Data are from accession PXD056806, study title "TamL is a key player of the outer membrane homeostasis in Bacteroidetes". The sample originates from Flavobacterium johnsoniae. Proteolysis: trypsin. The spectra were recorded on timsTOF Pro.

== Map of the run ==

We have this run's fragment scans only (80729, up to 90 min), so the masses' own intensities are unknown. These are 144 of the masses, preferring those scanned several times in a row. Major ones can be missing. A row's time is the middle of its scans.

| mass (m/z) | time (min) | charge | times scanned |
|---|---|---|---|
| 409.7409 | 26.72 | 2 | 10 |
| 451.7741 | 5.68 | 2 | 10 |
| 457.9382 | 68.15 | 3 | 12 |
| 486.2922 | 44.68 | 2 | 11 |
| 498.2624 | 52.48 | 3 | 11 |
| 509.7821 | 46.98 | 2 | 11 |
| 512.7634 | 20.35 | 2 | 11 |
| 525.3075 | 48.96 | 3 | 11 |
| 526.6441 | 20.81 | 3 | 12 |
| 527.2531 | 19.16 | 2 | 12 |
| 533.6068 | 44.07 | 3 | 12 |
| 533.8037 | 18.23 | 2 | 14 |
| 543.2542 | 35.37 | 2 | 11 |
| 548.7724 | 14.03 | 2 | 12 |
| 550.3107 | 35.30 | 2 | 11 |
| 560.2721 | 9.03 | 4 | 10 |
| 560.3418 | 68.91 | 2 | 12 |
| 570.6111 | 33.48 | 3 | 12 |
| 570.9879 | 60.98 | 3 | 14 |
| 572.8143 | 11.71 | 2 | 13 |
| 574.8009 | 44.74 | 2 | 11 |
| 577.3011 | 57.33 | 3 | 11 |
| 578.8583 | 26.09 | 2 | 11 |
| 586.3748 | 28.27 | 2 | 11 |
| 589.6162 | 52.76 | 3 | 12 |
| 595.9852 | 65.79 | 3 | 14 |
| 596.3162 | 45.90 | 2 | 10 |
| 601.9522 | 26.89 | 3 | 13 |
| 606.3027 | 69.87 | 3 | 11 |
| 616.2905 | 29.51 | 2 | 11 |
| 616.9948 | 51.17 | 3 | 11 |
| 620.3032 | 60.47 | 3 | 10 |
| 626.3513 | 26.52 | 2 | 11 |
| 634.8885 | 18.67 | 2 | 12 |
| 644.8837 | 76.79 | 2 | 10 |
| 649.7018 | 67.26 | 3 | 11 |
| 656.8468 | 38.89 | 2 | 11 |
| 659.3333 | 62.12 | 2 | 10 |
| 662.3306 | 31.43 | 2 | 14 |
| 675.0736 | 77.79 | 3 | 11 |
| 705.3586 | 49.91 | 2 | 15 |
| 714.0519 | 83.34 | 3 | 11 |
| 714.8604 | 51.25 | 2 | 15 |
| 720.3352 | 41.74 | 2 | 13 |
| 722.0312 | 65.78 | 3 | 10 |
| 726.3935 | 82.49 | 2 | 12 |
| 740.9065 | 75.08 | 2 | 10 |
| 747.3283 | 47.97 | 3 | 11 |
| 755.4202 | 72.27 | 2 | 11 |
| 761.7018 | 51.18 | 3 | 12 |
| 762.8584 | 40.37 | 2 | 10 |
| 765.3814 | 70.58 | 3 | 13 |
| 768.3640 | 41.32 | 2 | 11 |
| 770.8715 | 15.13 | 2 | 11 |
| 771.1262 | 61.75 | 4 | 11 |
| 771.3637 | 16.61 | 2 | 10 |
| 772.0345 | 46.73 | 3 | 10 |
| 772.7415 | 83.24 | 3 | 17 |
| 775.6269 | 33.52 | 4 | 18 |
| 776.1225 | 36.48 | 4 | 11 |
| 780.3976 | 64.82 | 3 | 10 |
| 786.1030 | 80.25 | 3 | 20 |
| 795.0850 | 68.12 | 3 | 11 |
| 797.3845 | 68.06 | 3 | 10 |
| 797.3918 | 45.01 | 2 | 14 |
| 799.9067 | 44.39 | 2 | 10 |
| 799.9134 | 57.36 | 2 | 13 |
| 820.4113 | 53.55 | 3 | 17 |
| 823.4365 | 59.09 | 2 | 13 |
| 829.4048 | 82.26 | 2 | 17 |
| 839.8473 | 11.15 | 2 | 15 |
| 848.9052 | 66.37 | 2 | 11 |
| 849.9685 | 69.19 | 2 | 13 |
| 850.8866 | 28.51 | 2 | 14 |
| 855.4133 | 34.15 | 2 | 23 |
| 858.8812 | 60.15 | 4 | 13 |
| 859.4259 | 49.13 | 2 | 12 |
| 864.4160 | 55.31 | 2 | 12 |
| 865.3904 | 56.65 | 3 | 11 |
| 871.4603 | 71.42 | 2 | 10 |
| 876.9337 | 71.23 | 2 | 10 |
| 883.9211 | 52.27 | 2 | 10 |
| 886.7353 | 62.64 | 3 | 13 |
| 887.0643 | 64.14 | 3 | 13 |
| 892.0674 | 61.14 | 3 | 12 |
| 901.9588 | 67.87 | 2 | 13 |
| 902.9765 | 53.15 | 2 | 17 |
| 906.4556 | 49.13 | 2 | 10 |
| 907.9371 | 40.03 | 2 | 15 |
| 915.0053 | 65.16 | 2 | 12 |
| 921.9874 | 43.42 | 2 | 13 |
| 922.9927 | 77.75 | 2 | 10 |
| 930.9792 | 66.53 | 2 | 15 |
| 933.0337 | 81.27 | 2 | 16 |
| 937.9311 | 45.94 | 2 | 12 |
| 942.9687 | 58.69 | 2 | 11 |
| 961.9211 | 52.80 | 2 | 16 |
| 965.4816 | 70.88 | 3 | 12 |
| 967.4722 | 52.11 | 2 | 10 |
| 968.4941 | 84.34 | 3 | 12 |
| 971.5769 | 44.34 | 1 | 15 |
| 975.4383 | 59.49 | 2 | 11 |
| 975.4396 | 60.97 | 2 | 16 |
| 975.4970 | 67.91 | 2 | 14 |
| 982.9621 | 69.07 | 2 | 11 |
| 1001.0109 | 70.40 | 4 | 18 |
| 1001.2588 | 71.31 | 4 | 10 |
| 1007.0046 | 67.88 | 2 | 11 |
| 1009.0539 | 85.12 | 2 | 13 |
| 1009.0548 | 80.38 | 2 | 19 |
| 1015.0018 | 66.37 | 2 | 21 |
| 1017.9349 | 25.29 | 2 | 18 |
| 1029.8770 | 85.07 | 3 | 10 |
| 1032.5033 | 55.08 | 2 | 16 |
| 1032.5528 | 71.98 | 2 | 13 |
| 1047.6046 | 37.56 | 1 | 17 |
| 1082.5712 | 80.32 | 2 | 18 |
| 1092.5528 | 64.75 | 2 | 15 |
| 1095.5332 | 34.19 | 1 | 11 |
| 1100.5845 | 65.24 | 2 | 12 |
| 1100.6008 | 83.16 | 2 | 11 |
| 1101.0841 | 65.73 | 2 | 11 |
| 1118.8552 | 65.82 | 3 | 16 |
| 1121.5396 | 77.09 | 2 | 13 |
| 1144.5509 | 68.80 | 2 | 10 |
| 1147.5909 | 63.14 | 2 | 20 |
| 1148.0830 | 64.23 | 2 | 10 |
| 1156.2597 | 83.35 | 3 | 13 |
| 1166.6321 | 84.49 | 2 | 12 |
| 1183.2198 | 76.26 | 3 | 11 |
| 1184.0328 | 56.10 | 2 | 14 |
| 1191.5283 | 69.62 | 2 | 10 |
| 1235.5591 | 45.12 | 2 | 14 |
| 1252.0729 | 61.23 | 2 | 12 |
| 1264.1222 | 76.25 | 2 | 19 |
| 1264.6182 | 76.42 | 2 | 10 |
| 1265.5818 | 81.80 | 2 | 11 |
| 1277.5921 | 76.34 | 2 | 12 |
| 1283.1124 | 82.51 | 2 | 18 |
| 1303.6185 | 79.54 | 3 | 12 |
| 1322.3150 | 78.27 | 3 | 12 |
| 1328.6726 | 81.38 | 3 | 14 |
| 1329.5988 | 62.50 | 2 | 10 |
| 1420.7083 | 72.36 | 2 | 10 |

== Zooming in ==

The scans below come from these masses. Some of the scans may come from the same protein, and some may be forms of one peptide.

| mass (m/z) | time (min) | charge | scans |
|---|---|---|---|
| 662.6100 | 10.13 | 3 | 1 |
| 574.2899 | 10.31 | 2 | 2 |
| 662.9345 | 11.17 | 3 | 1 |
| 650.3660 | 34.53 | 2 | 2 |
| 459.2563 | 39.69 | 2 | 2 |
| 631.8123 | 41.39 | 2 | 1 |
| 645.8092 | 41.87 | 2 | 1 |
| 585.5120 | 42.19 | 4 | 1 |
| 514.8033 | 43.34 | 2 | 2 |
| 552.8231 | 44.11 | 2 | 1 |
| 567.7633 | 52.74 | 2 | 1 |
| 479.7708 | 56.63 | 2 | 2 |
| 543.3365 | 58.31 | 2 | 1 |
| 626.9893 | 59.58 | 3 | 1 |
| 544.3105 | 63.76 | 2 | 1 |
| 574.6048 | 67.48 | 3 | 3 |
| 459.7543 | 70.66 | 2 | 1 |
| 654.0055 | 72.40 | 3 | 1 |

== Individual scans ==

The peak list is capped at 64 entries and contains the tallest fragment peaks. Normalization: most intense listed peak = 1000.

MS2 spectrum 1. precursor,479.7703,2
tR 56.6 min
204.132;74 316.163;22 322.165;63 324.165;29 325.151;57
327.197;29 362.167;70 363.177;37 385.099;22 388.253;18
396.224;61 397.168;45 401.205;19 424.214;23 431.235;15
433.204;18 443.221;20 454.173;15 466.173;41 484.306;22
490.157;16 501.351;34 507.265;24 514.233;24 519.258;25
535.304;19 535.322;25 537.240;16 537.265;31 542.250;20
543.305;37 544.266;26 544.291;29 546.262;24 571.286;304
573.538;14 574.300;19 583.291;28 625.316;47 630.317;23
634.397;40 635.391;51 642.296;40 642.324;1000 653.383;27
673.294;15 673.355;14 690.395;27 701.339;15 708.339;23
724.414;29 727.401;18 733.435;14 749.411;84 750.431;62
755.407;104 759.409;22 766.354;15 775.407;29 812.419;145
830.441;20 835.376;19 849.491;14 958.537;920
Candidate sequences:
#1 QVD[Dehydrated]VFAIGK | possible, 40%
Peaks accounted for: 642.32 b6+ | 958.54 precursor+ | 571.29 b5+ | 812.42 b8+ | 755.41 b7+ | 204.13 y2+ | 396.22 a4+ | 325.15 b3+ | 634.40 y6+ | 535.32 y5+ | 424.21 b4+ | 388.25 y4+

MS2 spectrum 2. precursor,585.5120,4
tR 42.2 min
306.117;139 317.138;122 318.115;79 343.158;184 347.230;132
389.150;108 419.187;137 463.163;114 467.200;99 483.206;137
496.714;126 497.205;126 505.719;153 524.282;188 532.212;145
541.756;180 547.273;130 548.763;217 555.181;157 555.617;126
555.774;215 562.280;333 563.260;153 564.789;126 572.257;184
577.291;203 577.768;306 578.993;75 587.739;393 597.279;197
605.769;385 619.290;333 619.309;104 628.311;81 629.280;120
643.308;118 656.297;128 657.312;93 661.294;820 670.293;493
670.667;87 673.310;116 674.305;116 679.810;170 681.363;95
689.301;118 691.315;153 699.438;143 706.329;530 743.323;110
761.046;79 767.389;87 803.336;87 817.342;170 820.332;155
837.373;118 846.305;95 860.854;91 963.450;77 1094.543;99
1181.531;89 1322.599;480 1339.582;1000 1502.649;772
Candidate sequences:
#1 EGHANSREEISEYMSGNIC[Carbamidomethyl]R | probable, 90%
Peaks accounted for: 1339.58 b12+ | 661.29 b12-H2O++ | 1502.65 b13+ | 706.33 y6+ | 670.29 b12++ | 605.77 b11++ | 562.28 y4+ | 619.29 y5+ | 817.34 b14++ | 820.33 y7-NH3+ | 505.72 b9++ | 306.12 b3-H2O+ | 419.19 y7++ | 656.30 y11-H2O++ | 496.71 b9-H2O++ | 497.21 b9-NH3++ | 317.14 y2-H2O+ | 689.30 y6-NH3+ | 837.37 y7+ | 743.32 b13-NH3++ | 860.85 b15++

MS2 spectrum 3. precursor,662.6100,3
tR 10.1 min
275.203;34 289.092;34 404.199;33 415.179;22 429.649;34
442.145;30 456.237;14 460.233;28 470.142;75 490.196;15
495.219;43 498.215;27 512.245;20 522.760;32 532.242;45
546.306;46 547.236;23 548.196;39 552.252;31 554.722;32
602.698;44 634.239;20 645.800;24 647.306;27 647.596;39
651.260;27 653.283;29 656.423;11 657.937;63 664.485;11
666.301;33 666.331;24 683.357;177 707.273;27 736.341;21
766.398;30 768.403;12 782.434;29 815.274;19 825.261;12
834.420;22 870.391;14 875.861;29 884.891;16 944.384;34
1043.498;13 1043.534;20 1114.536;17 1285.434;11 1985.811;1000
Candidate sequences:
#1 GC[Carbamidomethyl]DHGQC[Carbamidomethyl]GAC[Carbamidomethyl]TVHVNGTR | probable, 90%
Peaks accounted for: 1985.81 precursor+ | 683.36 y6+ | 470.14 b4+ | 546.31 y5+ | 602.70 b11++ | 666.30 y12++ | 782.43 y7+ | 875.86 y16-H2O++ | 498.22 int C[Carbamidomethyl]TVH | 666.33 y6-NH3+ | 1114.54 y10+ | 884.89 y16++ | 1043.50 y9+ | 1285.43 b12-H2O+

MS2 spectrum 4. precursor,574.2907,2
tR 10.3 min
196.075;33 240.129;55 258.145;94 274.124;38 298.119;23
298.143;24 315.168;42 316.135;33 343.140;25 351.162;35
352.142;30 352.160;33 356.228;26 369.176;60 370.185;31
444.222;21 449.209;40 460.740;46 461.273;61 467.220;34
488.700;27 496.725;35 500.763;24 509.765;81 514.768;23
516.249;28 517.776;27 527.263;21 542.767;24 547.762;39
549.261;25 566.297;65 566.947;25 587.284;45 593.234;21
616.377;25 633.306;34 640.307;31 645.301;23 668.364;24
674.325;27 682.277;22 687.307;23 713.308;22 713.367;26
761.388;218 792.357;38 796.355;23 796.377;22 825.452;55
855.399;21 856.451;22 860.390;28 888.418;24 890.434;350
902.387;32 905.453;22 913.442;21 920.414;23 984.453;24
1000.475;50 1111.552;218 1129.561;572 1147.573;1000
Candidate sequences:
#1 EKEWNSQVK | confident, 99%
Peaks accounted for: 1147.57 precursor+ | 890.43 y7+ | 761.39 y6+ | 258.15 b2+ | 509.77 y8++ | 461.27 y4+ | 369.18 b3-H2O+ | 315.17 int SQV | 902.39 b7+ | 356.23 y3-H2O+ | 984.45 b8-NH3+ | 500.76 y8-H2O++ | 687.31 b5+ | 444.22 int KEW

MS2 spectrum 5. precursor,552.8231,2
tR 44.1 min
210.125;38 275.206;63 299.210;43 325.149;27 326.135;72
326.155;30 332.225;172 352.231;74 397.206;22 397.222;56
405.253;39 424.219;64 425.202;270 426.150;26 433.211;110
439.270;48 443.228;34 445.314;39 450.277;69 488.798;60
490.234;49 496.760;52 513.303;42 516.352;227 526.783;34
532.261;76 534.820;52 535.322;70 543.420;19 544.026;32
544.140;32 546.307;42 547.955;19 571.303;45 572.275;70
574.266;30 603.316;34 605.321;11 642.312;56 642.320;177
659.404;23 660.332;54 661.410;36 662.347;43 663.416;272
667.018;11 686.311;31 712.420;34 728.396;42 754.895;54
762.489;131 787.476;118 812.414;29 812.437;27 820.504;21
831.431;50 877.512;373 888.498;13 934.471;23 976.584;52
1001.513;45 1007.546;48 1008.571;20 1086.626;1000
Candidate sequences:
#1 QVDVFAIGKK | confident, 99%
Peaks accounted for: 877.51 y8+ | 663.42 y6+ | 425.20 b4-NH3+ | 516.35 y5+ | 642.32 b6-H2O+ | 332.23 y3+ | 762.49 y7+ | 433.21 int DVFA | 326.14 b3-NH3+ | 572.28 b5-NH3+ | 424.22 b4-H2O+ | 275.21 y2+ | 488.80 y9++ | 660.33 b6+ | 976.58 y9+ | 299.21 int IGK | 445.31 y4+ | 210.13 b2-H2O+ | 325.15 b3-H2O+ | 812.44 b8-H2O+

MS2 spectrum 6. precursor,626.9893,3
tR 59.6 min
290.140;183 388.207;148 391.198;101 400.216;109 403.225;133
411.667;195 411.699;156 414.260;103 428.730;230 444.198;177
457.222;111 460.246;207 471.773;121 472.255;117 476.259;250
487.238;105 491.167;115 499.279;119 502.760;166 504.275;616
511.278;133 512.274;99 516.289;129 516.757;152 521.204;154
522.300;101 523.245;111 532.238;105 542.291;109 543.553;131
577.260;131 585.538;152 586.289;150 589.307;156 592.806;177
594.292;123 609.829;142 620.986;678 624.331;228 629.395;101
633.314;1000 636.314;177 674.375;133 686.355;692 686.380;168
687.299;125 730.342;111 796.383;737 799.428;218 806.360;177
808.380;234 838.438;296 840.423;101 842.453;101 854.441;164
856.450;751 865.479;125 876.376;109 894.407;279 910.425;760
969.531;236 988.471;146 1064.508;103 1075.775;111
Candidate sequences:
#1 NDKLTGGLGLNYETLDR | confident, 99%
Peaks accounted for: 633.31 y5+ | 910.43 y7+ | 856.45 b9+ | 796.38 y6+ | 686.36 b7+ | 620.99 precursor-H2O+++ | 504.28 y4+ | 838.44 b9-H2O+ | 476.26 b10-H2O++ | 969.53 b10+ | 428.73 b9++ | 799.43 b8+ | 403.23 y3+ | 400.22 b8++ | 542.29 b11++ | 391.20 int LNY

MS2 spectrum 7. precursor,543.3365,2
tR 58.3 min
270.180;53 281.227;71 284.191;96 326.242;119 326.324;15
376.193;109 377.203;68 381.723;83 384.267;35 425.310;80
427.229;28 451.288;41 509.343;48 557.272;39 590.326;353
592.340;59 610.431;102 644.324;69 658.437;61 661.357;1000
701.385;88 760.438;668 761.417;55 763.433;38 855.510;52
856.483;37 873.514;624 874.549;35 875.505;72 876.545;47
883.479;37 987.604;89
Candidate sequences:
#1 VLLVAITSNR | confident, 99%
Peaks accounted for: 661.36 y6+ | 760.44 y7+ | 873.51 y8+ | 590.33 y5+ | 326.24 b3+ | 376.19 y3+ | 425.31 b4+ | 644.32 y6-NH3+ | 855.51 y8-H2O+ | 856.48 y8-NH3+

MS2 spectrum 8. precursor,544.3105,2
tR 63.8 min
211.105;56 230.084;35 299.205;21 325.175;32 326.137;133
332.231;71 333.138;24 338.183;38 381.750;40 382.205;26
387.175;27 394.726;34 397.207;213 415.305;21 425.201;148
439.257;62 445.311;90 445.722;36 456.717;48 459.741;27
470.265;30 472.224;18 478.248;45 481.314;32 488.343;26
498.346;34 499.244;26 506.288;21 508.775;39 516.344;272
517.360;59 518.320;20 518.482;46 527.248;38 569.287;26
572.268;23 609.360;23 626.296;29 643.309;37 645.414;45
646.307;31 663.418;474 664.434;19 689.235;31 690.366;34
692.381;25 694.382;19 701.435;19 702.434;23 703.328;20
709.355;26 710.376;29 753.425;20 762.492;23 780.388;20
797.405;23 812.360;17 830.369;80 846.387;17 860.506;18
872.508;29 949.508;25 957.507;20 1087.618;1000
Compared with scan 5, the neutral mass is about 17.03 Da lighter. Shared peaks include that scan's y3+, y4+, y5+, y6+ and y7+. Moved by the same mass: scan 5's b6+ to 643.31.
Candidate sequences:
#1 [Gln->pyro-Glu]-QVDVFAIGKK | confident, 99%
Peaks accounted for: 1087.62 precursor+ | 663.42 y6+ | 516.34 y5+ | 397.21 a4+ | 425.20 b4+ | 326.14 b3+ | 445.31 y4+ | 332.23 y3+ | 439.26 y8++ | 211.11 b2+ | 381.75 y7++ | 643.31 b6+ | 572.27 b5+ | 762.49 y7+ | 299.21 int IGK

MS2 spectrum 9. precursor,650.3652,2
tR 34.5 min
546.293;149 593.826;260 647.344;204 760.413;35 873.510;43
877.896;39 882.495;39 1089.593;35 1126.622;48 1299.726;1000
Candidate sequences:
#1 LPSELLTQKDR | confident, 99%
Peaks accounted for: 1299.73 precursor+ | 593.83 y10++ | 647.34 y5+ | 546.29 y4+ | 873.51 y7+ | 882.50 b8+ | 1089.59 y9+

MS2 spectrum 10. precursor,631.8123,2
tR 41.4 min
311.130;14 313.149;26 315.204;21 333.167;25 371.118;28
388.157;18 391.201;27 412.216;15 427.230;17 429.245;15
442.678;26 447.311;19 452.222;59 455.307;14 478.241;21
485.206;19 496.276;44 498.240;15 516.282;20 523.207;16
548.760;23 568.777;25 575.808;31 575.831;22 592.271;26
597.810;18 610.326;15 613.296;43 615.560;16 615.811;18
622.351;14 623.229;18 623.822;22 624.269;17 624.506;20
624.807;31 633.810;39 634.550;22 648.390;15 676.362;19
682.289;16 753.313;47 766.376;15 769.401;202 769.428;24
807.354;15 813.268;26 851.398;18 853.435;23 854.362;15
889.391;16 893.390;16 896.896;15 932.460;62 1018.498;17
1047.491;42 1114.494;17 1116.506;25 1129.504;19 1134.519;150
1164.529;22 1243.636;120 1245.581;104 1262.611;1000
Candidate sequences:
#1 KSDYFGLYNR | confident, 99%
Peaks accounted for: 1262.61 precursor+ | 769.40 y6+ | 1134.52 y9+ | 932.46 y7+ | 452.22 y3+ | 1047.49 y8+ | 313.15 b3-H2O+ | 1116.51 y9-H2O+ | 624.27 b5-NH3+

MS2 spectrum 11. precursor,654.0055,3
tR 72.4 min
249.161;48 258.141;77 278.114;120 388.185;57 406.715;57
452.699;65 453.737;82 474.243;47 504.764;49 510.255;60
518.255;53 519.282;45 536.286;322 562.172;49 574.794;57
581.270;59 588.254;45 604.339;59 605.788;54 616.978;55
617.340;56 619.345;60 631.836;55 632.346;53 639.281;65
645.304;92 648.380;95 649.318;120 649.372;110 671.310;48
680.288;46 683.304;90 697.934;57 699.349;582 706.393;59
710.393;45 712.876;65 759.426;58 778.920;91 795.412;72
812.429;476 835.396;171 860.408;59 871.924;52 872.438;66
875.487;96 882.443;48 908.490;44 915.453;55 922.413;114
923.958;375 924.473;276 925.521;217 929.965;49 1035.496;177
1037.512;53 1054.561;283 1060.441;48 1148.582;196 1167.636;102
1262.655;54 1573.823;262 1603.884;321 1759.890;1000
Candidate sequences:
#1 LSGEYDKIELIYNQFK | confident, 99%
Peaks accounted for: 1759.89 y14+ | 699.35 y5+ | 812.43 y6+ | 923.96 y15++ | 536.29 y4+ | 1054.56 y8+ | 1573.82 y12+ | 925.52 y7+ | 1148.58 b10+ | 1035.50 b9+ | 278.11 int YN | 1167.64 y9+ | 648.38 y10++ | 453.74 b8++ | 258.14 b3+ | 795.41 y6-NH3+ | 712.88 b12++ | 388.19 b7-H2O++ | 406.72 y6++ | 574.79 b10++ | 915.45 y15-NH3++ | 518.26 b9++ | 1037.51 y8-NH3+ | 871.92 y14-NH3++ | 519.28 int ELIY | 908.49 y7-NH3+

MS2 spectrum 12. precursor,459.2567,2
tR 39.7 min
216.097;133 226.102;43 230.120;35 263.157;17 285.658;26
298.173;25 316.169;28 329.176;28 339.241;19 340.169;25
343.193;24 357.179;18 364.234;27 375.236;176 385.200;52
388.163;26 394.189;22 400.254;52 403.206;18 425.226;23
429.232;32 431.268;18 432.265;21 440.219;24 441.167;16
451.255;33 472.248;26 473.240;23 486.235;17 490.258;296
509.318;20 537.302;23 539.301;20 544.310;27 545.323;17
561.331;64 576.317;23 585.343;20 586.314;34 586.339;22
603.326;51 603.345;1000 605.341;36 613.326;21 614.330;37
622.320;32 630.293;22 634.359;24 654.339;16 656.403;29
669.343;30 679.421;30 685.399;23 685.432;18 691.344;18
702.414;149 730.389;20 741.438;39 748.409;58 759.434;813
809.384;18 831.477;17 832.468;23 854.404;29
Candidate sequences:
#1 SAGVLDLSR | confident, 99%
Peaks accounted for: 603.35 y5+ | 759.43 y7+ | 490.26 y4+ | 375.24 y3+ | 702.41 y6+ | 216.10 b3+ | 586.31 y5-NH3+ | 429.23 int LDLS | 472.25 y4-H2O+ | 343.19 y6-NH3++ | 473.24 y4-NH3+

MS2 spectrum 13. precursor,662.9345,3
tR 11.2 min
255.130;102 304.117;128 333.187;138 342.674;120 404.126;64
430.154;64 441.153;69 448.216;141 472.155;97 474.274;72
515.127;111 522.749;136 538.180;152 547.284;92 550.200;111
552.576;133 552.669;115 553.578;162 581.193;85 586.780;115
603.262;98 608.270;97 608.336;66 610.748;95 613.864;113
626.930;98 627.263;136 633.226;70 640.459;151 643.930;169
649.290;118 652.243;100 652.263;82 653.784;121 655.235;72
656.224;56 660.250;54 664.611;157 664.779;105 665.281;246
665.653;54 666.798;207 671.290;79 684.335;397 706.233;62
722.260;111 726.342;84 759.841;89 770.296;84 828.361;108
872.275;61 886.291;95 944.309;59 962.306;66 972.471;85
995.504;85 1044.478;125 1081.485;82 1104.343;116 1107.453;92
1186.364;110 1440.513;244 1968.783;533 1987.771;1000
Against scan 3, the neutral mass is about 0.97 Da heavier. Moved by the same mass, divided by the ion's charge: that scan's y5+ to 547.28, y6+ to 684.34, y9+ to 1044.48, y12++ to 666.80.
Candidate sequences:
#1 GC[Carbamidomethyl]DHGQC[Carbamidomethyl]GAC[Carbamidomethyl]TVHVN[Deamidated]GTR | probable, 90%
Peaks accounted for: 684.34 y6+ | 1440.51 b13+ | 666.80 y12++ | 643.93 y17+++ | 448.22 y4+ | 333.19 y3+ | 522.75 y9++ | 1044.48 y9+ | 342.67 y6++ | 586.78 y11++ | 1186.36 b11-H2O+ | 652.24 b12++ | 472.16 b9++ | 547.28 y5+ | 770.30 b14++ | 655.24 b6+ | 872.28 b8+

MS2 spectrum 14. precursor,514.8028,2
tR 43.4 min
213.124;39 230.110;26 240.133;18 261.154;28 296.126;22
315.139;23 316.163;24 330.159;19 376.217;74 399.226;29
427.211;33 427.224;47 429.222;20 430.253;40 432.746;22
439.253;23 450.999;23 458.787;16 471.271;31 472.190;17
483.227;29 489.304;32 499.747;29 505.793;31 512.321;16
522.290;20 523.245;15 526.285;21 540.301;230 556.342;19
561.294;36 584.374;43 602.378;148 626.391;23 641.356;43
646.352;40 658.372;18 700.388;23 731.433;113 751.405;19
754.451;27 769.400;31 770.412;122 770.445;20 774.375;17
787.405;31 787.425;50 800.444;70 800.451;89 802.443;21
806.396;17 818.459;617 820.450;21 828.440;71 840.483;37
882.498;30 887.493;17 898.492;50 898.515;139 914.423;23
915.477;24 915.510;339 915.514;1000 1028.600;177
Relative to scan 9, the neutral mass is about 271.12 Da lighter. Recurring here: that scan's b8+. Shifted by that mass: that scan's y5+ to 376.22 (y3+ here), y7+ to 602.38 (y5+ here), y9+ to 818.46 (y7+ here).
Candidate sequences:
#1 LPSELLTQK | confident, 99%
Peaks accounted for: 915.51 y8+ | 818.46 y7+ | 540.30 b5+ | 1028.60 precursor+ | 602.38 y5+ | 731.43 y6+ | 800.45 y7-H2O+ | 376.22 y3+ | 898.49 y8-NH3+ | 427.22 b4+ | 584.37 y5-H2O+ | 489.30 y4+ | 505.79 precursor-H2O++ | 882.50 b8+ | 399.23 a4+ | 522.29 b5-H2O+

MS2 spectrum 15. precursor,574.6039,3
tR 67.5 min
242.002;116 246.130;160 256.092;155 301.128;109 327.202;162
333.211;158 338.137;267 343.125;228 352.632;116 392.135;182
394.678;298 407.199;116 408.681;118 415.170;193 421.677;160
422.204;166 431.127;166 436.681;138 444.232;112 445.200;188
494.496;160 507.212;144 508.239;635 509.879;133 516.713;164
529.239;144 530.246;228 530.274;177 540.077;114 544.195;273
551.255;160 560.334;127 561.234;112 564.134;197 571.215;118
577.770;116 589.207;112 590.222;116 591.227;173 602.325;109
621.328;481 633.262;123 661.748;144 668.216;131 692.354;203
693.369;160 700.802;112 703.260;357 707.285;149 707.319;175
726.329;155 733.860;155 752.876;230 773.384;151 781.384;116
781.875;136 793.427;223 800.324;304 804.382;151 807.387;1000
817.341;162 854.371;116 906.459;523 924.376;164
Candidate sequences:
#1 C[Carbamidomethyl]GAYHNIVDAITEMK | confident, 99%
Peaks accounted for: 807.39 y7+ | 508.24 y4+ | 906.46 y8+ | 621.33 y5+ | 703.26 b6+ | 752.88 y13++ | 343.13 b6-H2O++ | 692.35 y6+ | 415.17 int YHN | 327.20 int NIV | 507.21 b9-NH3++ | 408.68 b7++ | 571.22 b5-H2O+ | 407.20 y3+ | 781.38 y14++

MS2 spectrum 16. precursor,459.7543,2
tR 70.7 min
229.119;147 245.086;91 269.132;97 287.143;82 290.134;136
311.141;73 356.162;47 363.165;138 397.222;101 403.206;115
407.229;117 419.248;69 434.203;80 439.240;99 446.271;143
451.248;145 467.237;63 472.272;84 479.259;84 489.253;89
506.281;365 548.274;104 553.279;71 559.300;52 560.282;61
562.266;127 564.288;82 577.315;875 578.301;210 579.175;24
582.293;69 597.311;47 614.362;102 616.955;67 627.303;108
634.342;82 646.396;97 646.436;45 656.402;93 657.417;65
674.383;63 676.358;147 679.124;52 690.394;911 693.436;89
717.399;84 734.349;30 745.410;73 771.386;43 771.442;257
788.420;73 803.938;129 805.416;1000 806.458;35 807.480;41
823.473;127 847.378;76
Candidate sequences:
#1 IDLASLMR | probable, 90%
Peaks accounted for: 805.42 y7+ | 690.39 y6+ | 577.32 y5+ | 506.28 y4+ | 229.12 b2+ | 451.25 precursor-NH3++ | 403.21 int ASLM | 489.25 y4-NH3+ | 419.25 y3+ | 560.28 y5-NH3+ | 559.30 y5-H2O+

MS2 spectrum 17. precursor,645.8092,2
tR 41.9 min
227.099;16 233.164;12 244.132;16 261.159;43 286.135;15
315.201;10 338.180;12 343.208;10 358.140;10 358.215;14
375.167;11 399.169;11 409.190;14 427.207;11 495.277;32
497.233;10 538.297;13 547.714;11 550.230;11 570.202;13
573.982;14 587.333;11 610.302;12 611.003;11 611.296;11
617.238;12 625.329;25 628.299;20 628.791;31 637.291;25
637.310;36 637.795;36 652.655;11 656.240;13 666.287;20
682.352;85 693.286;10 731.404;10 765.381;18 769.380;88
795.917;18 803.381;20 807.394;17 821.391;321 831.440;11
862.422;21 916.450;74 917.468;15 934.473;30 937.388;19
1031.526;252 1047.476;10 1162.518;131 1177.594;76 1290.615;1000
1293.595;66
Candidate sequences:
#1 KDMFSGSLSYR | confident, 99%
Peaks accounted for: 1290.62 precursor+ | 1162.52 y10+ | 769.38 y7+ | 682.35 y6+ | 916.45 y8+ | 637.80 precursor-NH3++ iso1 | 637.29 precursor-NH3++ | 625.33 y5+ | 666.29 b6+ | 227.10 b2-NH3+ | 244.13 b2+ | 538.30 y4+ | 338.18 y2+ | 375.17 b3+ | 358.14 b3-NH3+ | 1047.48 y9+

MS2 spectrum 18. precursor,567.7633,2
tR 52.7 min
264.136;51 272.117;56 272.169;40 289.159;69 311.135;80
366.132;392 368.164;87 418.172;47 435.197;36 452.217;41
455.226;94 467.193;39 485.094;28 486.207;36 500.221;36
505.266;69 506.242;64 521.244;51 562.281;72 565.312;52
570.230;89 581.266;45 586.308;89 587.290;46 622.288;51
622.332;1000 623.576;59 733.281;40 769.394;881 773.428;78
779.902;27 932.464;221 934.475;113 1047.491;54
Relative to scan 10, the neutral mass is about 128.10 Da lighter. Shared peaks include scan 10's y3+, y6+, y7+ and y8+.
Candidate sequences:
#1 SDYFGLYNR | confident, 99%
Peaks accounted for: 622.33 y5+ | 769.39 y6+ | 366.13 b3+ | 932.46 y7+ | 570.23 b5+ | 289.16 y2+ | 1047.49 y8+ | 565.31 y4+ | 452.22 y3+ | 435.20 y3-NH3+

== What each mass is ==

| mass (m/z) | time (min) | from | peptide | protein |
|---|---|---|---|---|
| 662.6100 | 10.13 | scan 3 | GC[Carbamidomethyl]DHGQC[Carbamidomethyl]GAC[Carbamidomethyl]TVHVNGTR | (2Fe-2S)-binding domain protein (A5FC66) |
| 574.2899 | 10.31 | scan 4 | EKEWNSQVK | TonB-dependent receptor (A5FND5) |
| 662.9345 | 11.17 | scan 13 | GC[Carbamidomethyl]DHGQC[Carbamidomethyl]GAC[Carbamidomethyl]TVHVN[Deamidated]GTR | (2Fe-2S)-binding domain protein (A5FC66) |
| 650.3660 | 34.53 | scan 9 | LPSELLTQKDR | Phospholipid/glycerol acyltransferase (A5FLQ1) |
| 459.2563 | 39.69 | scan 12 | SAGVLDLSR | TonB-dependent receptor (A5FND5) |
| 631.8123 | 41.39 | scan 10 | KSDYFGLYNR | TonB-dependent receptor (A5FND5) |
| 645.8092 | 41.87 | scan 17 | KDMFSGSLSYR | TonB-dependent receptor (A5FND5) |
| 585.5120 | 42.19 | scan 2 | EGHANSREEISEYMSGNIC[Carbamidomethyl]R | (2Fe-2S)-binding domain protein (A5FC66) |
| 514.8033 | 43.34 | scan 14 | LPSELLTQK | Phospholipid/glycerol acyltransferase (A5FLQ1) |
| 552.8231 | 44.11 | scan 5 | QVDVFAIGKK | atpG |
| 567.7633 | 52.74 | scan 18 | SDYFGLYNR | TonB-dependent receptor (A5FND5) |
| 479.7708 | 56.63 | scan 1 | QVD[Dehydrated]VFAIGK (only a guess) | atpG, if the peptide is right |
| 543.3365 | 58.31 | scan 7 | VLLVAITSNR | atpG |
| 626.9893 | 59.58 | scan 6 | NDKLTGGLGLNYETLDR | TonB-dependent receptor (A5FND5) |
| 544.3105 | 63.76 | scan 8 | [Gln->pyro-Glu]-QVDVFAIGKK | atpG |
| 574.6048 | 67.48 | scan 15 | C[Carbamidomethyl]GAYHNIVDAITEMK | (2Fe-2S)-binding domain protein (A5FC66) |
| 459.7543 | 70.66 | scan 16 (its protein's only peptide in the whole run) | IDLASLMR | kdsB (rests on one peptide) |
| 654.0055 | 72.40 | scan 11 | LSGEYDKIELIYNQFK | atpG |

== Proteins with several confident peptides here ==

- Scans 2, 3, 13 and 15: 3 peptides of (2Fe-2S)-binding domain protein (Fjoh_4202, A5FC66). These scans cover residues 123-140 and 200-234 of its 240 residues.
- Scans 4, 6, 10, 12, 17 and 18: 6 peptides of TonB-dependent receptor (Fjoh_0249, A5FND5). These scans cover residues 115-123, 161-171, 266-274, 330-346 and 579-588 of its 688 residues.
- Scans 5, 7, 8 and 11: 3 peptides of ATP synthase gamma chain (atpG, A5FL19). These scans cover residues 77-86, 111-120 and 159-174 of its 286 residues. Scan 1 may belong here too.
- Scans 9 and 14: 2 peptides of Phospholipid/glycerol acyltransferase (Fjoh_0833, A5FLQ1). These scans cover residues 223-233 of its 600 residues.